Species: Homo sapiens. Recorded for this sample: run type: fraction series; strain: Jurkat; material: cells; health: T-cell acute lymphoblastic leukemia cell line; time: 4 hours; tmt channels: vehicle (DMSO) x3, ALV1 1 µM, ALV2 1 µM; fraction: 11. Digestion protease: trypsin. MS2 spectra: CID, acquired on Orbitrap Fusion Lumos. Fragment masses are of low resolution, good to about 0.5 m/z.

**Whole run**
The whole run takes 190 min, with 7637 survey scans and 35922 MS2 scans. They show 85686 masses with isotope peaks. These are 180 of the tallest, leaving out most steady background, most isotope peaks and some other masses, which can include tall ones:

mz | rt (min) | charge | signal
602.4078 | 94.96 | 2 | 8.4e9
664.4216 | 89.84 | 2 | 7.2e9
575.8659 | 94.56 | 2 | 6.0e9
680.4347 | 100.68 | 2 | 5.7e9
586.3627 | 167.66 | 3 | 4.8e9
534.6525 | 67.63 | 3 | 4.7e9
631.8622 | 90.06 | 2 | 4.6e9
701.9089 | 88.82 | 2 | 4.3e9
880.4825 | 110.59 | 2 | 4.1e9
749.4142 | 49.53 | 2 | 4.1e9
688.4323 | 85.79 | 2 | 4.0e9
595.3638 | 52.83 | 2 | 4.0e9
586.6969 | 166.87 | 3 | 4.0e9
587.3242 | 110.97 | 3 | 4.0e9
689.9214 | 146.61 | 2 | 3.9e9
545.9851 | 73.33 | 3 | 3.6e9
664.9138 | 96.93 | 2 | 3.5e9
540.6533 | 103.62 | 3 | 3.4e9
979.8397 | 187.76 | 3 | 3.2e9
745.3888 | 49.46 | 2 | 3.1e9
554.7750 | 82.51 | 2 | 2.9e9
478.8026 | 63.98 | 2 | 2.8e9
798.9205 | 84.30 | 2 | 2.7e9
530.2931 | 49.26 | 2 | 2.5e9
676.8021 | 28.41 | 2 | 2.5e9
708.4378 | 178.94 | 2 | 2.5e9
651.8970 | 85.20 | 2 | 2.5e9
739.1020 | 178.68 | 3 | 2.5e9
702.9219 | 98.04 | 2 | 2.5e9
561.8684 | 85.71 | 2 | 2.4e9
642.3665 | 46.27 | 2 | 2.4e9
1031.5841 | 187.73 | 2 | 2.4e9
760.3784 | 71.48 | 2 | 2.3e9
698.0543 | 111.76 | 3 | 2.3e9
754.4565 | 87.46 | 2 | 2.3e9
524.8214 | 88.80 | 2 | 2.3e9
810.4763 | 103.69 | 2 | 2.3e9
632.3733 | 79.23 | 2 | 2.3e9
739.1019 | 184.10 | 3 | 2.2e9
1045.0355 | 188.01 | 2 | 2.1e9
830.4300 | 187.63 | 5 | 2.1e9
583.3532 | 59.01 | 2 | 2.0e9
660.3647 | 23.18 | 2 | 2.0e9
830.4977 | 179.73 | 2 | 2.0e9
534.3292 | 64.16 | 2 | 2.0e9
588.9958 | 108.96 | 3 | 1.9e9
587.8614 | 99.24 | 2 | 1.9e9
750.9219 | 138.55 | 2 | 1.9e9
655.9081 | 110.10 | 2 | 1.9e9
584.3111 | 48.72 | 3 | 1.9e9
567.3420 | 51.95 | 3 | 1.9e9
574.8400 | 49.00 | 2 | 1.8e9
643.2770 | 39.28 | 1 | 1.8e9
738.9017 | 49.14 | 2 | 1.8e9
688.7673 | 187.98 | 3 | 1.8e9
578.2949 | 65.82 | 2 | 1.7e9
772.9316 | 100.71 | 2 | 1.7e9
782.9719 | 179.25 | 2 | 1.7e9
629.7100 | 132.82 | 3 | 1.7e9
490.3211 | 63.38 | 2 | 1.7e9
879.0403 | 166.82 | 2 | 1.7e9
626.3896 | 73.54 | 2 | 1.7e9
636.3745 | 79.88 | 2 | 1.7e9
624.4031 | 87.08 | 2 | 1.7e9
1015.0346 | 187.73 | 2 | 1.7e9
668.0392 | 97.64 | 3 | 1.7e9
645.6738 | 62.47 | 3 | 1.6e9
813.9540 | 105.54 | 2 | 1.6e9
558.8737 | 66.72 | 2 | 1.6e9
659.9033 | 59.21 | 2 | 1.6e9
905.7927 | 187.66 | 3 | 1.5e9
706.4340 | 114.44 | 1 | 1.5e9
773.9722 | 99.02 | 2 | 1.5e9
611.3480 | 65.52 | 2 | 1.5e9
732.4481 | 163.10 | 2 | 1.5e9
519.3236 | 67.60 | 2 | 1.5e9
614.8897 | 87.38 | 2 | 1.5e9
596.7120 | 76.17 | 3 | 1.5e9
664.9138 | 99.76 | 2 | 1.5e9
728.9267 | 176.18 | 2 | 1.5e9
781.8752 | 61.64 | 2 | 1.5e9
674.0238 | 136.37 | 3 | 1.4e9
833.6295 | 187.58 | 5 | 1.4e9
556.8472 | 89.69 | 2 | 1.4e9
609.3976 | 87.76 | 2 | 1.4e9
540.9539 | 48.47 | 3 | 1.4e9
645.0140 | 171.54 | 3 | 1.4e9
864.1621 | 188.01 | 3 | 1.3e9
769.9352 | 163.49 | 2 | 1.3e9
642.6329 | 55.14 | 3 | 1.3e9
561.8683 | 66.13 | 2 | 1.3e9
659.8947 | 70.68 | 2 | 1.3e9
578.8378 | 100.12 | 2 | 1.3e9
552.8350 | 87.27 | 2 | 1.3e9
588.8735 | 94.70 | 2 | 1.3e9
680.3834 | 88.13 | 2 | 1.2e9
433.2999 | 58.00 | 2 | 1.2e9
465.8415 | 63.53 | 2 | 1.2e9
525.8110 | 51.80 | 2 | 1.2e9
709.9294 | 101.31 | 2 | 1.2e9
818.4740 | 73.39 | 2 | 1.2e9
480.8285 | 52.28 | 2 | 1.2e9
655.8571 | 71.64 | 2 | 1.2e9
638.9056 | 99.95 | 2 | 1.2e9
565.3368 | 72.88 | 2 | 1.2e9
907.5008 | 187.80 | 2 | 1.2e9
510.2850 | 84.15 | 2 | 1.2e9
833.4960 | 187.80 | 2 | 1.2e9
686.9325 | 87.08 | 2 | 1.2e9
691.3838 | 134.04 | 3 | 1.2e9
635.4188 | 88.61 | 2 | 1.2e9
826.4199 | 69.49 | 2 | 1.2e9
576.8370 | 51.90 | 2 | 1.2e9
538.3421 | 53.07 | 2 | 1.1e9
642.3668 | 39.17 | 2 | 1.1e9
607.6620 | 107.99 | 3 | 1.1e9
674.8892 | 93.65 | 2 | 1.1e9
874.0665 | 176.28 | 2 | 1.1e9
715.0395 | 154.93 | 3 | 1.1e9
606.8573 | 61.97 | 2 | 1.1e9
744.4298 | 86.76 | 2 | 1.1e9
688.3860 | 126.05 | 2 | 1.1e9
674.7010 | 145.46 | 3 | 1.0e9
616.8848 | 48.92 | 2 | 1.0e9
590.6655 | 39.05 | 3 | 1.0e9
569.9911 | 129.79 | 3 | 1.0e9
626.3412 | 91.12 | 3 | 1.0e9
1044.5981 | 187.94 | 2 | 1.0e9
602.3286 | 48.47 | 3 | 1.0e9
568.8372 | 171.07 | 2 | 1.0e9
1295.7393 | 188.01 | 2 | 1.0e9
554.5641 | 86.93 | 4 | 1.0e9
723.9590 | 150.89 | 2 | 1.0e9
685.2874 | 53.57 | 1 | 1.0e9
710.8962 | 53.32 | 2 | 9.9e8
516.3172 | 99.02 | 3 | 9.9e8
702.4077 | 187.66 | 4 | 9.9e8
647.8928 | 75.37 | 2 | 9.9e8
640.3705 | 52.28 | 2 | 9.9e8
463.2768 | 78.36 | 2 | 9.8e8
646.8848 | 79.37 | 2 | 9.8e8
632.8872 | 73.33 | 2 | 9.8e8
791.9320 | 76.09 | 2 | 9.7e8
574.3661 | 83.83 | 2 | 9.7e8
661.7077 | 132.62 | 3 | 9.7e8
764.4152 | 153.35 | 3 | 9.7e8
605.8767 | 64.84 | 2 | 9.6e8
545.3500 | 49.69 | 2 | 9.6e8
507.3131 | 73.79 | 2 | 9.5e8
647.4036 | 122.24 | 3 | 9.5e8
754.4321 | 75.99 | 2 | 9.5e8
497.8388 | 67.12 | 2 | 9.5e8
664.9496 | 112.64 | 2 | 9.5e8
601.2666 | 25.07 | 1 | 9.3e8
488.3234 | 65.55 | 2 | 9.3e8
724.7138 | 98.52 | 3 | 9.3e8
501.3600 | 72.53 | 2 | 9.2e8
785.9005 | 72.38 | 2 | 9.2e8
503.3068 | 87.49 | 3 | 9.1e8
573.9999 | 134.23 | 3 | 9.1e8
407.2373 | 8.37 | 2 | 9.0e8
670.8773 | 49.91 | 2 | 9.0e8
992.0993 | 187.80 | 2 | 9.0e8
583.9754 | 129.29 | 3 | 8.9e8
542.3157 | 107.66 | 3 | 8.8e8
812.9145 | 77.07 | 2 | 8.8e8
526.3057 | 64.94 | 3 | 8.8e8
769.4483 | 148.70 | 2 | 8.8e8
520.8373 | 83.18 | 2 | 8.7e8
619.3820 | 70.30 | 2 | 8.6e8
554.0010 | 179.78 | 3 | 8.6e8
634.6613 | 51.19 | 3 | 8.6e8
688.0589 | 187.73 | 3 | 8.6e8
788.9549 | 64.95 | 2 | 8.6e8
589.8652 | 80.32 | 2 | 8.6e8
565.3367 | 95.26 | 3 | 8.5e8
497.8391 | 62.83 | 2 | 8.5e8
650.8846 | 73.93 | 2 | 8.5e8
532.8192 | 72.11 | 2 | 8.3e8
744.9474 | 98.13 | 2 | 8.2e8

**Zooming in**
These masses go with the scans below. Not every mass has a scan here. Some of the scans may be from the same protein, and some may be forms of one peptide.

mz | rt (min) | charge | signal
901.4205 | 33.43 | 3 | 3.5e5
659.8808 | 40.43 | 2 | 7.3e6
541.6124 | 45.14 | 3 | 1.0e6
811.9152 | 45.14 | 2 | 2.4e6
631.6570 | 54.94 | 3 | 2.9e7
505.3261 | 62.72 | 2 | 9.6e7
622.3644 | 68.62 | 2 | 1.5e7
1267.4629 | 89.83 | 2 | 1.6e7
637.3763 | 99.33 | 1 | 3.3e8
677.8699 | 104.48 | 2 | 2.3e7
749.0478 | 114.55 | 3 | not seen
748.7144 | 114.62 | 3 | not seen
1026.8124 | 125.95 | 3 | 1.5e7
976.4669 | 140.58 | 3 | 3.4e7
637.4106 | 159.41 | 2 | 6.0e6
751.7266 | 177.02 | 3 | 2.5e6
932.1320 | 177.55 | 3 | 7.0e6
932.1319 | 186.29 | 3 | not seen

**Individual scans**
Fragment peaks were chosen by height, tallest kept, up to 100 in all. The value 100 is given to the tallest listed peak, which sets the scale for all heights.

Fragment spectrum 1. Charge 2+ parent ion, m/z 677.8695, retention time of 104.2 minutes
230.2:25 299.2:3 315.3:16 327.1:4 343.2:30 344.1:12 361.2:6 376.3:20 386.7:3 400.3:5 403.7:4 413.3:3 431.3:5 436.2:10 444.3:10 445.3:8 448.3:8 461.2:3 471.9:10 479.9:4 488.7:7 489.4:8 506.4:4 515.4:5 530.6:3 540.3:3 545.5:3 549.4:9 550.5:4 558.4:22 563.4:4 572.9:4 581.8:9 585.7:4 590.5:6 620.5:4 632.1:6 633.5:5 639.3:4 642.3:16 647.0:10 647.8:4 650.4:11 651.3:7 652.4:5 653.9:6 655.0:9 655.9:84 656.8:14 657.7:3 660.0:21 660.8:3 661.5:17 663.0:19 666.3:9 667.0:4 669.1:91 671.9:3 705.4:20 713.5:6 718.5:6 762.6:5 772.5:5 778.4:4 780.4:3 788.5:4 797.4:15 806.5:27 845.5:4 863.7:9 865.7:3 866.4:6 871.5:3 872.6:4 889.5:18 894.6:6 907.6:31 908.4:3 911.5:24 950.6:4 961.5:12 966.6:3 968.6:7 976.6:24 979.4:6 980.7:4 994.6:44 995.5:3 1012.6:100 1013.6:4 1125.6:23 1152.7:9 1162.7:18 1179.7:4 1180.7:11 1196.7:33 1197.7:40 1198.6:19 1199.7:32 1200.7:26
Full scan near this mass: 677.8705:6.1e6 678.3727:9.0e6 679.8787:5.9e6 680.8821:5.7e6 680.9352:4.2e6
Interpreted peaks: 361.2 y2 +WR, 448.3 y3 +S, 549.4 y4 +T, 650.4 y5 +T, 797.4 y6 +F, 911.5 y7 +N, 1012.6 y8 +T, 444.3 b2 +[TMT6plex]-IT, 558.4 b3 +N, 705.4 b4 +F, 806.5 b5 +T, 907.6 b6 +T, 994.6 b7 +S, 1180.7 b8 +W, 431.3 y3-NH3, 540.3 b3-H2O, 788.5 b5-H2O, 889.5 b6-H2O, 976.6 b7-H2O, 1162.7 b8-H2O, 315.3 a1, 966.6 a7, 1152.7 a8, 343.2 b1 or y2-H2O, 669.1 prec-H2O^2, 908.4 b6 iso1, 1013.6 y8 iso1
Assignment: [TMT6plex]-ITNFTTSWR
Posterior probability: 0.99

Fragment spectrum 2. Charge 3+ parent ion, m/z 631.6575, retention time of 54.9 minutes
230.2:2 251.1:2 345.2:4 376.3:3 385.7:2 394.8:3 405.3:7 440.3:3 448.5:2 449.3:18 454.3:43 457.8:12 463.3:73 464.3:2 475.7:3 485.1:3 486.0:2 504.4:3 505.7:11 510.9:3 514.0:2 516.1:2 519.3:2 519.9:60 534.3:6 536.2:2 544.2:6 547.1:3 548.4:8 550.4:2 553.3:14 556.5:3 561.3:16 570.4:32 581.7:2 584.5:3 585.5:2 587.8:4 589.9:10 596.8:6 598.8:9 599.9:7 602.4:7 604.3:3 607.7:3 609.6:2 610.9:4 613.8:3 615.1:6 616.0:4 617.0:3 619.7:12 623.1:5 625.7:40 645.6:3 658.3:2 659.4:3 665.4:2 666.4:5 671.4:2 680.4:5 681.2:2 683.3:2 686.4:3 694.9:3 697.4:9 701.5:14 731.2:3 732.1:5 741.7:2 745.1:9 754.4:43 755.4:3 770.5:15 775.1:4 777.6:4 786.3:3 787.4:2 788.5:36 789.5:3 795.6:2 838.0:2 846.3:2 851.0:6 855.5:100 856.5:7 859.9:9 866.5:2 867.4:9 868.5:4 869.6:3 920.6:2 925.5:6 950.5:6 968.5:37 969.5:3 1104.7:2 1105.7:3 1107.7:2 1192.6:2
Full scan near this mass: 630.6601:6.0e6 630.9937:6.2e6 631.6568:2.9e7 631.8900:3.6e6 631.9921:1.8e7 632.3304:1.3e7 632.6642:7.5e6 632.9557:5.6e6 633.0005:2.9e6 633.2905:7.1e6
Interpreted peaks: 405.3 y3 +TER, 534.3 y4 +E, 697.4 y5 +Y, 754.4 y6 +G, 855.5 y7 +T, 968.5 y8 +L, 1105.7 y9 +H, 553.3 y9^2, 1192.6 y10 +S, 596.8 y10^2, 775.1 y14^2, 345.2 b1 +[TMT6plex]-D, 602.4 b4 +LGS, 701.5 b5 +V, 788.5 b6 +S, 925.5 b7 +H, 463.3 b7^2, 519.9 b8^2 +L, 570.4 b9^2 +T, 598.8 b10^2 +G, 745.1 b12^2 +YE, 795.6 b13^2 +T, 859.9 b14^2 +E, 770.5 b6-H2O, 561.3 b9-H2O^2, 589.9 b10-H2O^2, 454.3 b7-H2O^2 or y12-H2O^3, 625.7 prec-H2O^3, 755.4 y6 iso1, 789.5 b6 iso1, 856.5 y7 iso1, 969.5 y8 iso1
Assignment: [TMT6plex]-DLGSVSHLTGYETER
Posterior probability: 0.99

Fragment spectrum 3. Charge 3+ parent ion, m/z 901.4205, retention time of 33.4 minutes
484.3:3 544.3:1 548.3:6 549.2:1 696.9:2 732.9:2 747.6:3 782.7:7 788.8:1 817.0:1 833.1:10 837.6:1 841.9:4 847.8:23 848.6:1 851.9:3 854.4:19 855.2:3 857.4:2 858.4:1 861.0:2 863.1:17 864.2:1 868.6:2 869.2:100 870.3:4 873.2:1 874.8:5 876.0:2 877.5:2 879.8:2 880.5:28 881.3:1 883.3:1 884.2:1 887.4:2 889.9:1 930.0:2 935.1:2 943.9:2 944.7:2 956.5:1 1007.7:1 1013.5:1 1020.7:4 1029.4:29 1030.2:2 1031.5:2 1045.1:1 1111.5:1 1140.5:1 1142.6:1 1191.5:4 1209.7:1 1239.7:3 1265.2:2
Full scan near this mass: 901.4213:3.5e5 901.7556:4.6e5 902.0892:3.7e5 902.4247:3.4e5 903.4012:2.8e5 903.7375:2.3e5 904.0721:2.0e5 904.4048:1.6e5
Interpreted peaks: 548.3 y4, 857.4 b7, 1239.7 b11, 782.7 b14^2 +APR, 874.8 y16-H3PO4^2, 1029.4 b19-H3PO4^2, 869.2 prec-H3PO4^3, 549.2 y4 iso1, 858.4 b7 iso1
Assignment: [TMT6plex]-ANEAGGQVGPEAPRPPETS[Phospho]PEM[Oxidation]R
Posterior probability: 0.90

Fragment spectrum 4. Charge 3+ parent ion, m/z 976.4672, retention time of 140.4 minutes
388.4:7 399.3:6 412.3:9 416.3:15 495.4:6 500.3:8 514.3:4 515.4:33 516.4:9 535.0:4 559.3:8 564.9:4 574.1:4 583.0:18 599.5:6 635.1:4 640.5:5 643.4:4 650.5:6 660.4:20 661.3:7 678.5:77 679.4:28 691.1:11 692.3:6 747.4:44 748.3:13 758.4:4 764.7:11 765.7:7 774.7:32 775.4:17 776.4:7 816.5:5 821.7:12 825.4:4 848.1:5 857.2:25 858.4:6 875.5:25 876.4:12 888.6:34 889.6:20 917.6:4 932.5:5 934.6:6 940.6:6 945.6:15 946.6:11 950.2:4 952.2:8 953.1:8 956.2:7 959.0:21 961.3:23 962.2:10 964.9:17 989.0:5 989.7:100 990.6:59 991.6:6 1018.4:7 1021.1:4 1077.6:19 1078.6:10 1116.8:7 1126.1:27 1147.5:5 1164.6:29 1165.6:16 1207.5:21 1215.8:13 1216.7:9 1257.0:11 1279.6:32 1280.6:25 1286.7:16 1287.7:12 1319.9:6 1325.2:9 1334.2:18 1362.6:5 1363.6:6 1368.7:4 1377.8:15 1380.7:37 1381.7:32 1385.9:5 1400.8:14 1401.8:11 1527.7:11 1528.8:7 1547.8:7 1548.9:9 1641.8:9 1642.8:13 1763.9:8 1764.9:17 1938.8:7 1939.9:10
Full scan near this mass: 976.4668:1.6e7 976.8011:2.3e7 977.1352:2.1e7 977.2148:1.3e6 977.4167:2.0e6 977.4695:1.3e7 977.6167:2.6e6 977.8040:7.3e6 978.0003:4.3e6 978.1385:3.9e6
Interpreted peaks: 399.3 y3 +HSR, 500.3 y4 +T, 660.4 y5 +C[Carbamidomethyl], 747.4 y6 +S, 875.5 y7 +Q, 1077.6 y9 +TT, 1164.6 y10 +S, 583.0 y10^2, 1279.6 y11 +D, 640.5 y11^2, 1380.7 y12 +T, 691.1 y12^2, 1527.7 y13 +F, 764.7 y13^2, 1641.8 y14 +N, 821.7 y14^2, 857.2 y15^2 +A, 1938.8 y17 +PE, 1207.5 y21^2, 1257.0 y22^2 +V, 416.3 b1 +[TMT6plex]-W, 515.4 b2 +V, 678.5 b3 +Y, 775.4 b4 +P, 888.6 b5 +L, 989.7 b6 +T, 1215.8 b8 +PE, 1286.7 b9 +A, 1400.8 b10 +N, 1547.8 b11 +F, 774.7 b11^2, 1763.9 b13 +TD, 643.4 y5-NH3, 1147.5 y10-NH3, 1363.6 y12-NH3, 848.1 y15-H2O^2, 388.4 a1, 650.5 a3, 516.4 b2 iso1, 661.3 y5 iso1, 679.4 b3 iso1, 748.3 y6 iso1, 776.4 b4 iso1, 876.4 y7 iso1, 889.6 b5 iso1, 990.6 b6 iso1, 1078.6 y9 iso1, 1165.6 y10 iso1, 1216.7 b8 iso1, 1280.6 y11 iso1, 1287.7 b9 iso1, 1381.7 y12 iso1, 1401.8 b10 iso1, 1528.8 y13 iso1
Assignment: [TMT6plex]-WVYPLTPEANFTDSTTQSC[Carbamidomethyl]THSR
Posterior probability: 0.99

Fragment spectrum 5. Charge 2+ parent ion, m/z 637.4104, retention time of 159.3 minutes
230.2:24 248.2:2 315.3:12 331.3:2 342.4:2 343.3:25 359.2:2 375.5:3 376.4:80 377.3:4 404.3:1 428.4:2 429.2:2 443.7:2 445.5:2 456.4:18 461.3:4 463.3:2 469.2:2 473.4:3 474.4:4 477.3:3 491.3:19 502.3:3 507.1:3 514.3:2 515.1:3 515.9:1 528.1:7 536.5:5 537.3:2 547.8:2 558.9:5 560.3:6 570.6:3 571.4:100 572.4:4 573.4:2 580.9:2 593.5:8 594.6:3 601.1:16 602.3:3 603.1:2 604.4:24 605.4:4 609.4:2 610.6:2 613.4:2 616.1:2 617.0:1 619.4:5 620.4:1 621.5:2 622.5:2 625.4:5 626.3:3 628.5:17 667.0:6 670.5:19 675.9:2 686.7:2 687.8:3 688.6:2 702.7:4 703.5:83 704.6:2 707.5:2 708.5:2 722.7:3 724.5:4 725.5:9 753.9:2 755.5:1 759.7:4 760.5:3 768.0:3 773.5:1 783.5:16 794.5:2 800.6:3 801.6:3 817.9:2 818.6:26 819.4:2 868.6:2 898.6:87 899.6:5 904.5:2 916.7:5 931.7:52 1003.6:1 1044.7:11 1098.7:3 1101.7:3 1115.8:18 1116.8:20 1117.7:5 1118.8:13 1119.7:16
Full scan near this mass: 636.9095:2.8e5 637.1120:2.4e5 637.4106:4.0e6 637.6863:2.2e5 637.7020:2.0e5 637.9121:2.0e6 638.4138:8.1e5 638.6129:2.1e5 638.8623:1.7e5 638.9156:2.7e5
Interpreted peaks: 376.4 y1 +K[TMT6plex], 491.3 y2 +D, 604.4 y3 +L, 703.5 y4 +V, 818.6 y5 +D, 931.7 y6 +L, 343.3 b1 +[TMT6plex]-I, 456.4 b2 +L, 571.4 b3 +D, 670.5 b4 +V, 783.5 b5 +L, 898.6 b6 +D, 473.4 y2-H2O, 474.4 y2-NH3, 800.6 y5-H2O, 801.6 y5-NH3, 315.3 a1, 628.5 prec-H2O^2, 377.3 y1 iso1, 572.4 b3 iso1, 605.4 y3 iso1, 704.6 y4 iso1, 819.4 y5 iso1, 899.6 b6 iso1
Assignment: [TMT6plex]-ILDVLDK[TMT6plex]
Posterior probability: 0.65
Close rivals: [TMT6plex]-IIDVIDK[TMT6plex] (confidence 0.30)
These differ only by I and L, which have the same mass.

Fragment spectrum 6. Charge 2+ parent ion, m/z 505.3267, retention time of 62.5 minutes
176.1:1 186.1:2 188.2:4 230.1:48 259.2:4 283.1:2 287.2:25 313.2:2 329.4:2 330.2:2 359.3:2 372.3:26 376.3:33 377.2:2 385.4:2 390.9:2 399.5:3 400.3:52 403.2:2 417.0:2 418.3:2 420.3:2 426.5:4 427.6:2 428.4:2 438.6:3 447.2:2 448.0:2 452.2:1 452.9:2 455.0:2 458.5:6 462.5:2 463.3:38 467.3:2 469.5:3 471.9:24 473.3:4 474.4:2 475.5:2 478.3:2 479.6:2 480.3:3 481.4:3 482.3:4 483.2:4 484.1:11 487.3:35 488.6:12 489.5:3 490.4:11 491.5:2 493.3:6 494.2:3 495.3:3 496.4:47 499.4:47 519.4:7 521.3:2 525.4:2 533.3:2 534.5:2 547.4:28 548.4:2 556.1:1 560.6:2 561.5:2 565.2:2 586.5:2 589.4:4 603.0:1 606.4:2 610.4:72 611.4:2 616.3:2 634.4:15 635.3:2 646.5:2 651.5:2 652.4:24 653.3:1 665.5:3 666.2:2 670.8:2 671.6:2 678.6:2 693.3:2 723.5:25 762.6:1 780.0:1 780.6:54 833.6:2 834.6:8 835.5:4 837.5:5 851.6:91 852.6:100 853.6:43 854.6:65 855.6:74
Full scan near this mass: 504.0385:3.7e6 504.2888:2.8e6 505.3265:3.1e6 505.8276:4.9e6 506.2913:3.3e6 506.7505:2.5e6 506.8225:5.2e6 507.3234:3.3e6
Interpreted peaks: no ion series assigned
Assignment: none found

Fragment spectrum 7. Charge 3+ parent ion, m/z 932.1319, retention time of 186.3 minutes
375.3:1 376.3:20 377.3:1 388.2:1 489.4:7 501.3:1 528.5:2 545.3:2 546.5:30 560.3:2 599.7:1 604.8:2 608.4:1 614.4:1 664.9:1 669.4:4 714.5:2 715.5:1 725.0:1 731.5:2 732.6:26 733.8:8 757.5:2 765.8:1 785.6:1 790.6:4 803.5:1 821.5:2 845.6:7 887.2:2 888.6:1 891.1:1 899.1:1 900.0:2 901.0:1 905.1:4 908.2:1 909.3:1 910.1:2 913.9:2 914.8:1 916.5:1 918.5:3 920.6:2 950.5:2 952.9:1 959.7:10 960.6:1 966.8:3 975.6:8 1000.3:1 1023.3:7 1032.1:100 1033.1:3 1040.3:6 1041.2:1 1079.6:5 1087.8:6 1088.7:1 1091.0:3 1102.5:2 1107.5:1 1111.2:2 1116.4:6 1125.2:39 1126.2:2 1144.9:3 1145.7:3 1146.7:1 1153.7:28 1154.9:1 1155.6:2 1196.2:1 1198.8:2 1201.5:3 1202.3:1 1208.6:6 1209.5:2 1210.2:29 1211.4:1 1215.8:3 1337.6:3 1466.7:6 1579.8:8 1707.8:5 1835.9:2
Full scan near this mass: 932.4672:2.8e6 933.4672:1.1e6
Interpreted peaks: 376.3 y1 +K[TMT6plex], 489.4 y2 +L, 546.5 y3 +G, 732.6 y4 +W, 845.6 y5 +L, 959.7 y6 +N, 1087.8 y7 +Q, 1215.8 y8 +Q, 950.5 b7, 1079.6 b8 +E, 1208.6 b9 +E, 1337.6 b10 +E, 669.4 b10^2, 1466.7 b11 +E, 1579.8 b12 +L, 790.6 b12^2, 1707.8 b13 +Q, 1835.9 b14 +Q, 918.5 b14^2, 975.6 b15^2 +N, 1032.1 b16^2 +L, 1125.2 b17^2 +W, 1153.7 b18^2 +G, 1210.2 b19^2 +L, 714.5 y4-H2O, 1023.3 b16-H2O^2, 377.3 y1 iso1, 960.6 y6 iso1, 1088.7 y7 iso1, 1209.5 b9 iso1
Assignment: [TMT6plex]-AAGMNM[Oxidation]EEEEELQQNLWGLK[TMT6plex]
Posterior probability: 0.80
Close rivals: [TMT6plex]-AAGM[Oxidation]NMEEEEELQQNLWGLK[TMT6plex] (confidence 0.20)
These differ only in where the modification sits.

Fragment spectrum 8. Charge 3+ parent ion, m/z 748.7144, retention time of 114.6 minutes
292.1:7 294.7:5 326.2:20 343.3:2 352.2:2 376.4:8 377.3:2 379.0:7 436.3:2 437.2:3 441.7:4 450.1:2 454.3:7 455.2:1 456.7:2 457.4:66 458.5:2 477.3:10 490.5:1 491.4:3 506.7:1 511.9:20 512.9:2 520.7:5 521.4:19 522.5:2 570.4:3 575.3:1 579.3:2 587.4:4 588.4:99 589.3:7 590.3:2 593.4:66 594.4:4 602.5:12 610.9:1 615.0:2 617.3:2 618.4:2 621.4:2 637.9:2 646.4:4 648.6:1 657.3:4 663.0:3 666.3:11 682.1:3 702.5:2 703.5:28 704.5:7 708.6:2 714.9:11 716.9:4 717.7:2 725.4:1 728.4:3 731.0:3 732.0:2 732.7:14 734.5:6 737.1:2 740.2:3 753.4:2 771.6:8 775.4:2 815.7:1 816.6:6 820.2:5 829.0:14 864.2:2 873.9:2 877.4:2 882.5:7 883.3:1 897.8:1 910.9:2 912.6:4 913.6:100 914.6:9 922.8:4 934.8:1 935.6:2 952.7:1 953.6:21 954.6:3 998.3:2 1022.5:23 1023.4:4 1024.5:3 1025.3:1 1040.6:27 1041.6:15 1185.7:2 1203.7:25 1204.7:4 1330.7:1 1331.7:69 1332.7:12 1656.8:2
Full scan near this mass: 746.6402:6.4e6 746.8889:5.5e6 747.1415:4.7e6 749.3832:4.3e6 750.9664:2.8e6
Interpreted peaks: 376.4 y1 +K[TMT6plex], 491.4 y2 +D, 588.4 y3 +P, 294.7 y3^2, 703.5 y4 +D, 816.6 y5 +L, 913.6 y6 +P, 457.4 y6^2, 646.4 y9^2 +SYQ, 682.1 y10^2 +A, 753.4 b4, 882.5 b5 +E, 953.6 b6 +A, 477.3 b6^2, 1040.6 b7 +S, 1203.7 b8 +Y, 602.5 b8^2, 1331.7 b9 +Q, 666.3 b9^2, 714.9 b10^2 +P, 771.6 b11^2 +L, 1656.8 b12 +D, 829.0 b12^2, 570.4 y3-H2O, 1022.5 b7-H2O, 511.9 b7-H2O^2, 1185.7 b8-H2O, 593.4 b8-H2O^2, 377.3 y1 iso1, 589.3 y3 iso1, 704.5 y4 iso1, 914.6 y6 iso1, 954.6 b6 iso1, 1023.4 b7-H2O iso1, 1332.7 b9 iso1
Assignment: [TMT6plex]-ISC[Carbamidomethyl]YEASYQPLDPDK[TMT6plex]
Posterior probability: 0.99

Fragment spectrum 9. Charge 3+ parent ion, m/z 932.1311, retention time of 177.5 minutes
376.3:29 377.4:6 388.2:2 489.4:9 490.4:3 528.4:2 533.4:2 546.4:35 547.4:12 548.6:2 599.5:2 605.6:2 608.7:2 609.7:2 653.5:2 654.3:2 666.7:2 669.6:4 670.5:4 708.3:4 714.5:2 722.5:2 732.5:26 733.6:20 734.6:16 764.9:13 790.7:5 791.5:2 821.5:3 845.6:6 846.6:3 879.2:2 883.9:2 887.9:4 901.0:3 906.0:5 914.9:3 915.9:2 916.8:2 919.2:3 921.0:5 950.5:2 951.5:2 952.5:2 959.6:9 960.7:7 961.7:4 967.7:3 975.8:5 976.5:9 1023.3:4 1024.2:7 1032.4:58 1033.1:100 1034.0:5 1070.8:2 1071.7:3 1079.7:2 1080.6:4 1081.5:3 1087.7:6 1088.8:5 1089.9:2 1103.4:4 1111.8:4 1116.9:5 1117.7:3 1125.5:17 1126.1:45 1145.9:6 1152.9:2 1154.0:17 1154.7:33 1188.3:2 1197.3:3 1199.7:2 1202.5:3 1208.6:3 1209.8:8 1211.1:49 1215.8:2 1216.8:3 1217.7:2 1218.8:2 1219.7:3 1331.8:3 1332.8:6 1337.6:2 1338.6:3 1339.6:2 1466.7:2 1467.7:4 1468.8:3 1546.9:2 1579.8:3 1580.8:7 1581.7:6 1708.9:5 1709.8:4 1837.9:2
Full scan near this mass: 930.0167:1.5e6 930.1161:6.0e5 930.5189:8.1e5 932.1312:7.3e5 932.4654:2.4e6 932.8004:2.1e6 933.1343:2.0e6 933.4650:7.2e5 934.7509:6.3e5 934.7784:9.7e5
Interpreted peaks: 376.3 y1 +K[TMT6plex], 489.4 y2 +L, 546.4 y3 +G, 732.5 y4 +W, 845.6 y5 +L, 959.6 y6 +N, 1087.7 y7 +Q, 1215.8 y8 +Q, 821.5 b6, 950.5 b7 +E, 1208.6 b9 +EE, 1337.6 b10 +E, 1466.7 b11 +E, 1579.8 b12 +L, 1032.4 b16^2, 1154.0 b18^2 +WG, 714.5 y4-H2O, 377.4 y1 iso1, 490.4 y2 iso1, 547.4 y3 iso1, 846.6 y5 iso1, 951.5 b7 iso1
Assignment: [TMT6plex]-AAGMNM[Oxidation]EEEEELQQNLWGLK[TMT6plex]
Posterior probability: 0.45
Close rivals: [TMT6plex]-AAGM[Oxidation]NMEEEEELQQNLWGLK[TMT6plex] (confidence 0.45)
These differ only in where the modification sits.

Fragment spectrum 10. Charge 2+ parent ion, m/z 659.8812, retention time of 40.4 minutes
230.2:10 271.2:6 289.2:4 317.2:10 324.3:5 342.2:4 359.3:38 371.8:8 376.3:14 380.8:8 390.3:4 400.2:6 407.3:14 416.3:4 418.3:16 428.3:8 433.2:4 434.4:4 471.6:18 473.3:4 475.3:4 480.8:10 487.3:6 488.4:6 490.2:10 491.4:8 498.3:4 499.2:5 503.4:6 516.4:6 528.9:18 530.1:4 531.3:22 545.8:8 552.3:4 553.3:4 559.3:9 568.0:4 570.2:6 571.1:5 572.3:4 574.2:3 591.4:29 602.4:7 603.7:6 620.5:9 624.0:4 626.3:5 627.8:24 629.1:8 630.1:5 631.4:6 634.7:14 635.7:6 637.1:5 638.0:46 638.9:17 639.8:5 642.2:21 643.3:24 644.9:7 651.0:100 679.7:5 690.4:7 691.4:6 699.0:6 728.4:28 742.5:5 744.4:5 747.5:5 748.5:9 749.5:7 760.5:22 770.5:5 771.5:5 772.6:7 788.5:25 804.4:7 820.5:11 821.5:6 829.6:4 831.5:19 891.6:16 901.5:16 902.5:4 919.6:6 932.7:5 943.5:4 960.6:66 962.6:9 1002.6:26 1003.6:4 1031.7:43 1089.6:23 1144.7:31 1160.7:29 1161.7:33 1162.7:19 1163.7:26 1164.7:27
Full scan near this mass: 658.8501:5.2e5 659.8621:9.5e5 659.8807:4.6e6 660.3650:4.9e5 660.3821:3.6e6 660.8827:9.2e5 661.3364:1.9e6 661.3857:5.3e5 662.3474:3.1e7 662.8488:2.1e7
Interpreted peaks: 359.3 y3 +ALR, 488.4 y4 +E, 559.3 y5 +A, 788.5 y7 +QT, 901.5 y8 +I, 1002.6 y9 +T, 317.2 b1 +[TMT6plex]-S, 418.3 b2 +T, 531.3 b3 +I, 760.5 b5 +QT, 831.5 b6 +A, 960.6 b7 +E, 1031.7 b8 +A, 1144.7 b9 +L, 643.3 y6-NH3, 770.5 y7-H2O, 771.5 y7-NH3, 400.2 b2-H2O, 742.5 b5-H2O, 943.5 b7-NH3, 289.2 a1, 390.3 a2, 503.4 a3, 631.4 a4, 651.0 prec-H2O^2, 902.5 y8 iso1
Assignment: [TMT6plex]-STIQTAEALR
Posterior probability: 0.99

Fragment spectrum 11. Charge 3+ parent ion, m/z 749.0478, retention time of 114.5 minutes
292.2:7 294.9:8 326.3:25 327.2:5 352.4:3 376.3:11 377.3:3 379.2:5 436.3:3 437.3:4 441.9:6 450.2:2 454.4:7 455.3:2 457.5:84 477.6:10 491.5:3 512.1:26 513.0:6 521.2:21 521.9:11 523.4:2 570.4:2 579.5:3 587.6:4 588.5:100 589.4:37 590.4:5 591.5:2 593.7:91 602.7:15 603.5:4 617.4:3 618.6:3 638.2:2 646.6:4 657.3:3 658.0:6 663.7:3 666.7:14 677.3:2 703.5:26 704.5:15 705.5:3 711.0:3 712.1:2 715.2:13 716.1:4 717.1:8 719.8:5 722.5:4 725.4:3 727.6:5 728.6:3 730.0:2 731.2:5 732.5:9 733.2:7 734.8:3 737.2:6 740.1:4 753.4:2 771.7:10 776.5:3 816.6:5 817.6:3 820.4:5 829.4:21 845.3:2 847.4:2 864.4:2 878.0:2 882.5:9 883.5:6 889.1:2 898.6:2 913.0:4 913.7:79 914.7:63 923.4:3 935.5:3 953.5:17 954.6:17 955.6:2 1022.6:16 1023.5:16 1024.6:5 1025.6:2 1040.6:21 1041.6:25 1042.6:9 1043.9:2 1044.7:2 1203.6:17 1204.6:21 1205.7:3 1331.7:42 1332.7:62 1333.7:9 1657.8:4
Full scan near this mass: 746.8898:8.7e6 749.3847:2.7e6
Interpreted peaks: 376.3 y1 +K[TMT6plex], 491.5 y2 +D, 588.5 y3 +P, 294.9 y3^2, 703.5 y4 +D, 352.4 y4^2, 816.6 y5 +L, 913.7 y6 +P, 457.5 y6^2, 1041.6 y7 +Q, 1204.6 y8 +Y, 646.6 y9^2 +S, 753.4 b4, 882.5 b5 +E, 953.5 b6 +A, 477.6 b6^2, 1040.6 b7 +S, 1203.6 b8 +Y, 1331.7 b9 +Q, 666.7 b9^2, 715.2 b10^2 +P, 771.7 b11^2 +L, 829.4 b12^2 +D, 1022.6 b7-H2O, 521.2 b7^2 or y7^2, 602.7 b8^2 or y8^2, 377.3 y1 iso1, 589.4 y3 iso1, 704.5 y4 iso1, 817.6 y5 iso1, 883.5 b5 iso1, 1042.6 y7 iso1, 1205.7 y8 iso1
Assignment: [TMT6plex]-ISC[Carbamidomethyl]YEASYQPLDPDK[TMT6plex] selected as M+1
Posterior probability: 0.55
Close rivals: [TMT6plex]-ISC[Carbamidomethyl]YEASYQ[Deamidated]PLDPDK[TMT6plex] (confidence 0.45)
Deamidation and a 13C precursor both add about 1 Da.

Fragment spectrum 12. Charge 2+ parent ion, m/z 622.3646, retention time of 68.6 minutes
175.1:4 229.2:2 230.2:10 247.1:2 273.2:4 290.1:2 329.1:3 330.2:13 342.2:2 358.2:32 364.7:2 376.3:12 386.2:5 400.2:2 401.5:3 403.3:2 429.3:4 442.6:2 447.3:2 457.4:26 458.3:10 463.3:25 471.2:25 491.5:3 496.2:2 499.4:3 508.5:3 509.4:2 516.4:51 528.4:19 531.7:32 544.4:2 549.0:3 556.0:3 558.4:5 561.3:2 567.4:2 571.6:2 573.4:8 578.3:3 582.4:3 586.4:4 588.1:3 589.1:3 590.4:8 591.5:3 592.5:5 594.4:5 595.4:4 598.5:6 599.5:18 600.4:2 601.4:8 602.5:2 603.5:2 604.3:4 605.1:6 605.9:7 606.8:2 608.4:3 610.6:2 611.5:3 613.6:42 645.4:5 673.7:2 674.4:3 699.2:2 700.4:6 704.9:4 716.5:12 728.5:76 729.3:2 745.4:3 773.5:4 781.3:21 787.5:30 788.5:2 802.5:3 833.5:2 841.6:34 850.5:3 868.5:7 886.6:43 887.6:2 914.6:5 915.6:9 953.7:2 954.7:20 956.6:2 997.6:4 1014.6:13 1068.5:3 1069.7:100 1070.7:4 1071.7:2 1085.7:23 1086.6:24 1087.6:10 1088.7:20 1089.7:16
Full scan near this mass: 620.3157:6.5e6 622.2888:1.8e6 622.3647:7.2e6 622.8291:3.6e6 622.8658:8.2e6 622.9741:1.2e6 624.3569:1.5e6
Interpreted peaks: 175.1 y1 +R, 403.3 y3 +LD, 516.4 y4 +L, 645.4 y5 +E, 716.5 y6 +A, 787.5 y7 +A, 886.6 y8 +V, 358.2 b1 +[TMT6plex]-Q, 457.4 b2 +V, 528.4 b3 +A, 599.5 b4 +A, 728.5 b5 +E, 841.6 b6 +L, 954.7 b7 +L, 1069.7 b8 +D, 273.2 y2-NH3, 386.2 y3-NH3, 499.4 y4-NH3, 868.5 y8-H2O, 582.4 b4-NH3, 330.2 a1, 429.3 a2, 613.6 prec-H2O^2, 458.3 b2 iso1, 600.4 b4 iso1, 729.3 b5 iso1, 788.5 y7 iso1, 887.6 y8 iso1, 1070.7 b8 iso1
Assignment: [TMT6plex]-QVAAELLDR
Posterior probability: 0.99

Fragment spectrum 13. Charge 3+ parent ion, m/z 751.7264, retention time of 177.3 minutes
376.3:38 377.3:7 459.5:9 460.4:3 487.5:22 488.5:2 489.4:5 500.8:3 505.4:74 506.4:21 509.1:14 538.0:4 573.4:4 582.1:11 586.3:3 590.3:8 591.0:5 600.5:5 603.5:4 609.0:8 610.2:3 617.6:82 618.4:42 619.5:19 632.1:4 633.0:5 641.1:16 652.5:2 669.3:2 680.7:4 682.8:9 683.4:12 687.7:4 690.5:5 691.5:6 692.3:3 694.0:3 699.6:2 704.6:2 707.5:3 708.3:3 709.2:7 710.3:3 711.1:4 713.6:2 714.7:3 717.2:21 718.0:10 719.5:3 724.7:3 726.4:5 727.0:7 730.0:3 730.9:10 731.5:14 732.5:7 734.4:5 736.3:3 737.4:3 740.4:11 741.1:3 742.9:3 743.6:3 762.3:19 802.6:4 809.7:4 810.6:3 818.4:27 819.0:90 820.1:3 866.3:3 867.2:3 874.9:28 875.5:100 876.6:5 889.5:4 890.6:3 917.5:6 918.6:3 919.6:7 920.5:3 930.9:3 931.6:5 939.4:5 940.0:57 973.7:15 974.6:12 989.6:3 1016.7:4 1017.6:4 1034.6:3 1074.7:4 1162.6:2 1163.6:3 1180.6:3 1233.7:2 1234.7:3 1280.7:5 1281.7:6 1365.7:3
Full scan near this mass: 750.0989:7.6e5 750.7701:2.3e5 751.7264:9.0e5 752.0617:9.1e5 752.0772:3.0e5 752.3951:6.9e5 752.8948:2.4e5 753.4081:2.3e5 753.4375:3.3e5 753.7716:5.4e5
Interpreted peaks: 376.3 y1 +K[TMT6plex], 505.4 y2 +E, 731.5 y4 +LL, 802.6 y5 +A, 889.5 y6 +S, 919.6 b6, 1034.6 b7 +D, 1162.6 b8 +Q, 582.1 b8^2, 1233.7 b9 +A, 617.6 b9^2, 682.8 b10^2 +M, 762.3 b12^2 +SA, 818.4 b13^2 +L, 874.9 b14^2 +L, 377.3 y1 iso1, 506.4 y2 iso1, 732.5 y4 iso1, 890.6 y6 iso1, 920.5 b6 iso1
Assignment: [TMT6plex]-SNNM[Oxidation]NLDQAMSALLEK[TMT6plex]
Posterior probability: 0.99

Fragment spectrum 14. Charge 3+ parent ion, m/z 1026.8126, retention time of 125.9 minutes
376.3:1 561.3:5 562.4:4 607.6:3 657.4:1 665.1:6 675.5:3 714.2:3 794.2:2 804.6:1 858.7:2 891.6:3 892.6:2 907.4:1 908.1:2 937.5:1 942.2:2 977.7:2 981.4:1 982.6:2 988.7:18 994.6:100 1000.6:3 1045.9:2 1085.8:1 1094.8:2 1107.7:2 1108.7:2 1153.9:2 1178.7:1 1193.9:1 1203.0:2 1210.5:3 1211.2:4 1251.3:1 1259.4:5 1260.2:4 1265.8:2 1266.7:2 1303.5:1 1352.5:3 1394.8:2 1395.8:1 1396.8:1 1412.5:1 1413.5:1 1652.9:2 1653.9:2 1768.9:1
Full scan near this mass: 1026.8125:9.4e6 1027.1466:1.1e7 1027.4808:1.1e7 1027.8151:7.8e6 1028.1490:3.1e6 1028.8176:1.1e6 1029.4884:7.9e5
Interpreted peaks: 675.5 y3 +LWK[TMT6plex], 804.6 y4 +E, 891.6 y5 +S, 1107.7 y7 +SE, 1178.7 y8 +A, 1265.8 y9 +S, 1394.8 y10 +E, 1652.9 y12 +EE, 561.3 b3 +[TMT6plex]-SED, 714.2 b10^2, 607.6 b9-H3PO4^2, 665.1 b10-H3PO4^2, 858.7 b13-H3PO4^2, 977.7 b15-H2O^2, 1153.9 b19-H3PO4^2, 994.6 prec-H3PO4^3, 892.6 y5 iso1, 1108.7 y7 iso1, 1395.8 y10 iso1, 1653.9 y12 iso1
Assignment: [TMT6plex]-SEDSLLRNS[Phospho]DEEESASESELWK[TMT6plex]
Posterior probability: 0.60
Close rivals: [TMT6plex]-SEDS[Phospho]LLRNSDEEESASESELWK[TMT6plex] (confidence 0.35)
These differ only in where the modification sits.

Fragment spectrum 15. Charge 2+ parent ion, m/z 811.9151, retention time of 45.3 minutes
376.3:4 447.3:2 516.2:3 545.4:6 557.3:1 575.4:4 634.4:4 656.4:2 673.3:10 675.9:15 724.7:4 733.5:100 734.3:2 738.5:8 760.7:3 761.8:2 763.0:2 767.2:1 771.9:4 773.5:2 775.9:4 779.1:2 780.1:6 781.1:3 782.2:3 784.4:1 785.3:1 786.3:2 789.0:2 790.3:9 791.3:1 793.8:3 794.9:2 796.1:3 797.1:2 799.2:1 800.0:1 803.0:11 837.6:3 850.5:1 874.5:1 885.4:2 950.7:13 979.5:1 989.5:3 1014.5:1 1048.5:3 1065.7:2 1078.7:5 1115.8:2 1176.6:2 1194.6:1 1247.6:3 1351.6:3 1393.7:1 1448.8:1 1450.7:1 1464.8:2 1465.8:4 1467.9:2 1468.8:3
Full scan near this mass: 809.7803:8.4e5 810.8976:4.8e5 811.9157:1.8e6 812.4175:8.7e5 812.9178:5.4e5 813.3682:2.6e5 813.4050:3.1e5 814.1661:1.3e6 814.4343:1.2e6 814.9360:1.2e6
Interpreted peaks: 376.3 y1 +K[TMT6plex], 447.3 y2 +A, 575.4 y3 +Q, 738.5 y4 +Y, 837.6 y5 +V, 950.7 y6 +L, 1065.7 y7 +D, 675.9 y9^2 +RE, 1465.8 y10 +D, 733.5 y10^2, 673.3 b5, 885.4 b7 +LV, 1048.5 b8 +Y, 1247.6 b10 +QA, 656.4 b5-NH3, 803.0 prec-H2O^2
Assignment: [Acetyl]-DDREDLVYQAK[TMT6plex]
Posterior probability: 0.99

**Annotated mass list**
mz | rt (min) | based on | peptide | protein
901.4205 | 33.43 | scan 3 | [TMT6plex]-ANEAGGQVGPEAPRPPETS[Phospho]PEM[Oxidation]R | EHBP1L1
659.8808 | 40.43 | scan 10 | [TMT6plex]-STIQTAEALR | PFKFB3
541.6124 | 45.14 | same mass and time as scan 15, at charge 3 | [Acetyl]-DDREDLVYQAK[TMT6plex] | YWHAE
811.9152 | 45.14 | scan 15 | [Acetyl]-DDREDLVYQAK[TMT6plex] | YWHAE
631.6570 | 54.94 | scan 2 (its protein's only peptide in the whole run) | [TMT6plex]-DLGSVSHLTGYETER | COQ6 (rests on one peptide)
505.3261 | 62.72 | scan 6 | unlabelled | -
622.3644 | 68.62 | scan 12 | [TMT6plex]-QVAAELLDR | FRA10AC1
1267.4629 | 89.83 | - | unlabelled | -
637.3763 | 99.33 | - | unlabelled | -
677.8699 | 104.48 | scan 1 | [TMT6plex]-ITNFTTSWR | EHBP1L1 (or a close relative)
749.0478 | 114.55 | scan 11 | [TMT6plex]-ISC[Carbamidomethyl]YEASYQPLDPDK[TMT6plex] selected as M+1 (uncertain) | PFKFB3
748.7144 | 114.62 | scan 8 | [TMT6plex]-ISC[Carbamidomethyl]YEASYQPLDPDK[TMT6plex] | PFKFB3
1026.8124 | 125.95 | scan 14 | [TMT6plex]-SEDSLLRNS[Phospho]DEEESASESELWK[TMT6plex] (site uncertain) | FRA10AC1
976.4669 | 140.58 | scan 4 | [TMT6plex]-WVYPLTPEANFTDSTTQSC[Carbamidomethyl]THSR | EIF2B5
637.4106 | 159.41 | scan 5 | [TMT6plex]-ILDVLDK[TMT6plex] (I or L uncertain) | YWHAE (or a close relative)
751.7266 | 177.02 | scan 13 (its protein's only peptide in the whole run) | [TMT6plex]-SNNM[Oxidation]NLDQAMSALLEK[TMT6plex] | TNRC6C (rests on one peptide)
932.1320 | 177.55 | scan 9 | [TMT6plex]-AAGMNM[Oxidation]EEEEELQQNLWGLK[TMT6plex] (site uncertain) | EIF2B5
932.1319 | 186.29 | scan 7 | [TMT6plex]-AAGMNM[Oxidation]EEEEELQQNLWGLK[TMT6plex] (site uncertain) | EIF2B5

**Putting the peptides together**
- Scans 1 and 3: 2 peptides of EH domain-binding protein 1-like protein 1 (EHBP1L1, Q8N3D4). These scans cover residues 267-289 and 1059-1067 of its 1523 residues. 1 of the peptides could also come from a close relative.
- Scans 4, 7 and 9: 2 peptides of Translation initiation factor eIF2B subunit epsilon (EIF2B5, Q13144). These scans cover residues 317-339 and 499-518 of its 721 residues.
- Scans 5 and 15: 2 peptides of 14-3-3 protein epsilon (YWHAE, P62258). These scans cover residues 2-12 and 100-106 of its 255 residues. 1 of the peptides could also come from a close relative.
- Scans 8, 10 and 11: 2 peptides of 6-phosphofructo-2-kinase/fructose-2,6-bisphosphatase 3 (PFKFB3, Q16875). These scans cover residues 191-205 and 303-312 of its 520 residues.
- Scans 12 and 14: 2 peptides of Protein FRA10AC1 (FRA10AC1, Q70Z53). These scans cover residues 50-58 and 270-291 of its 315 residues.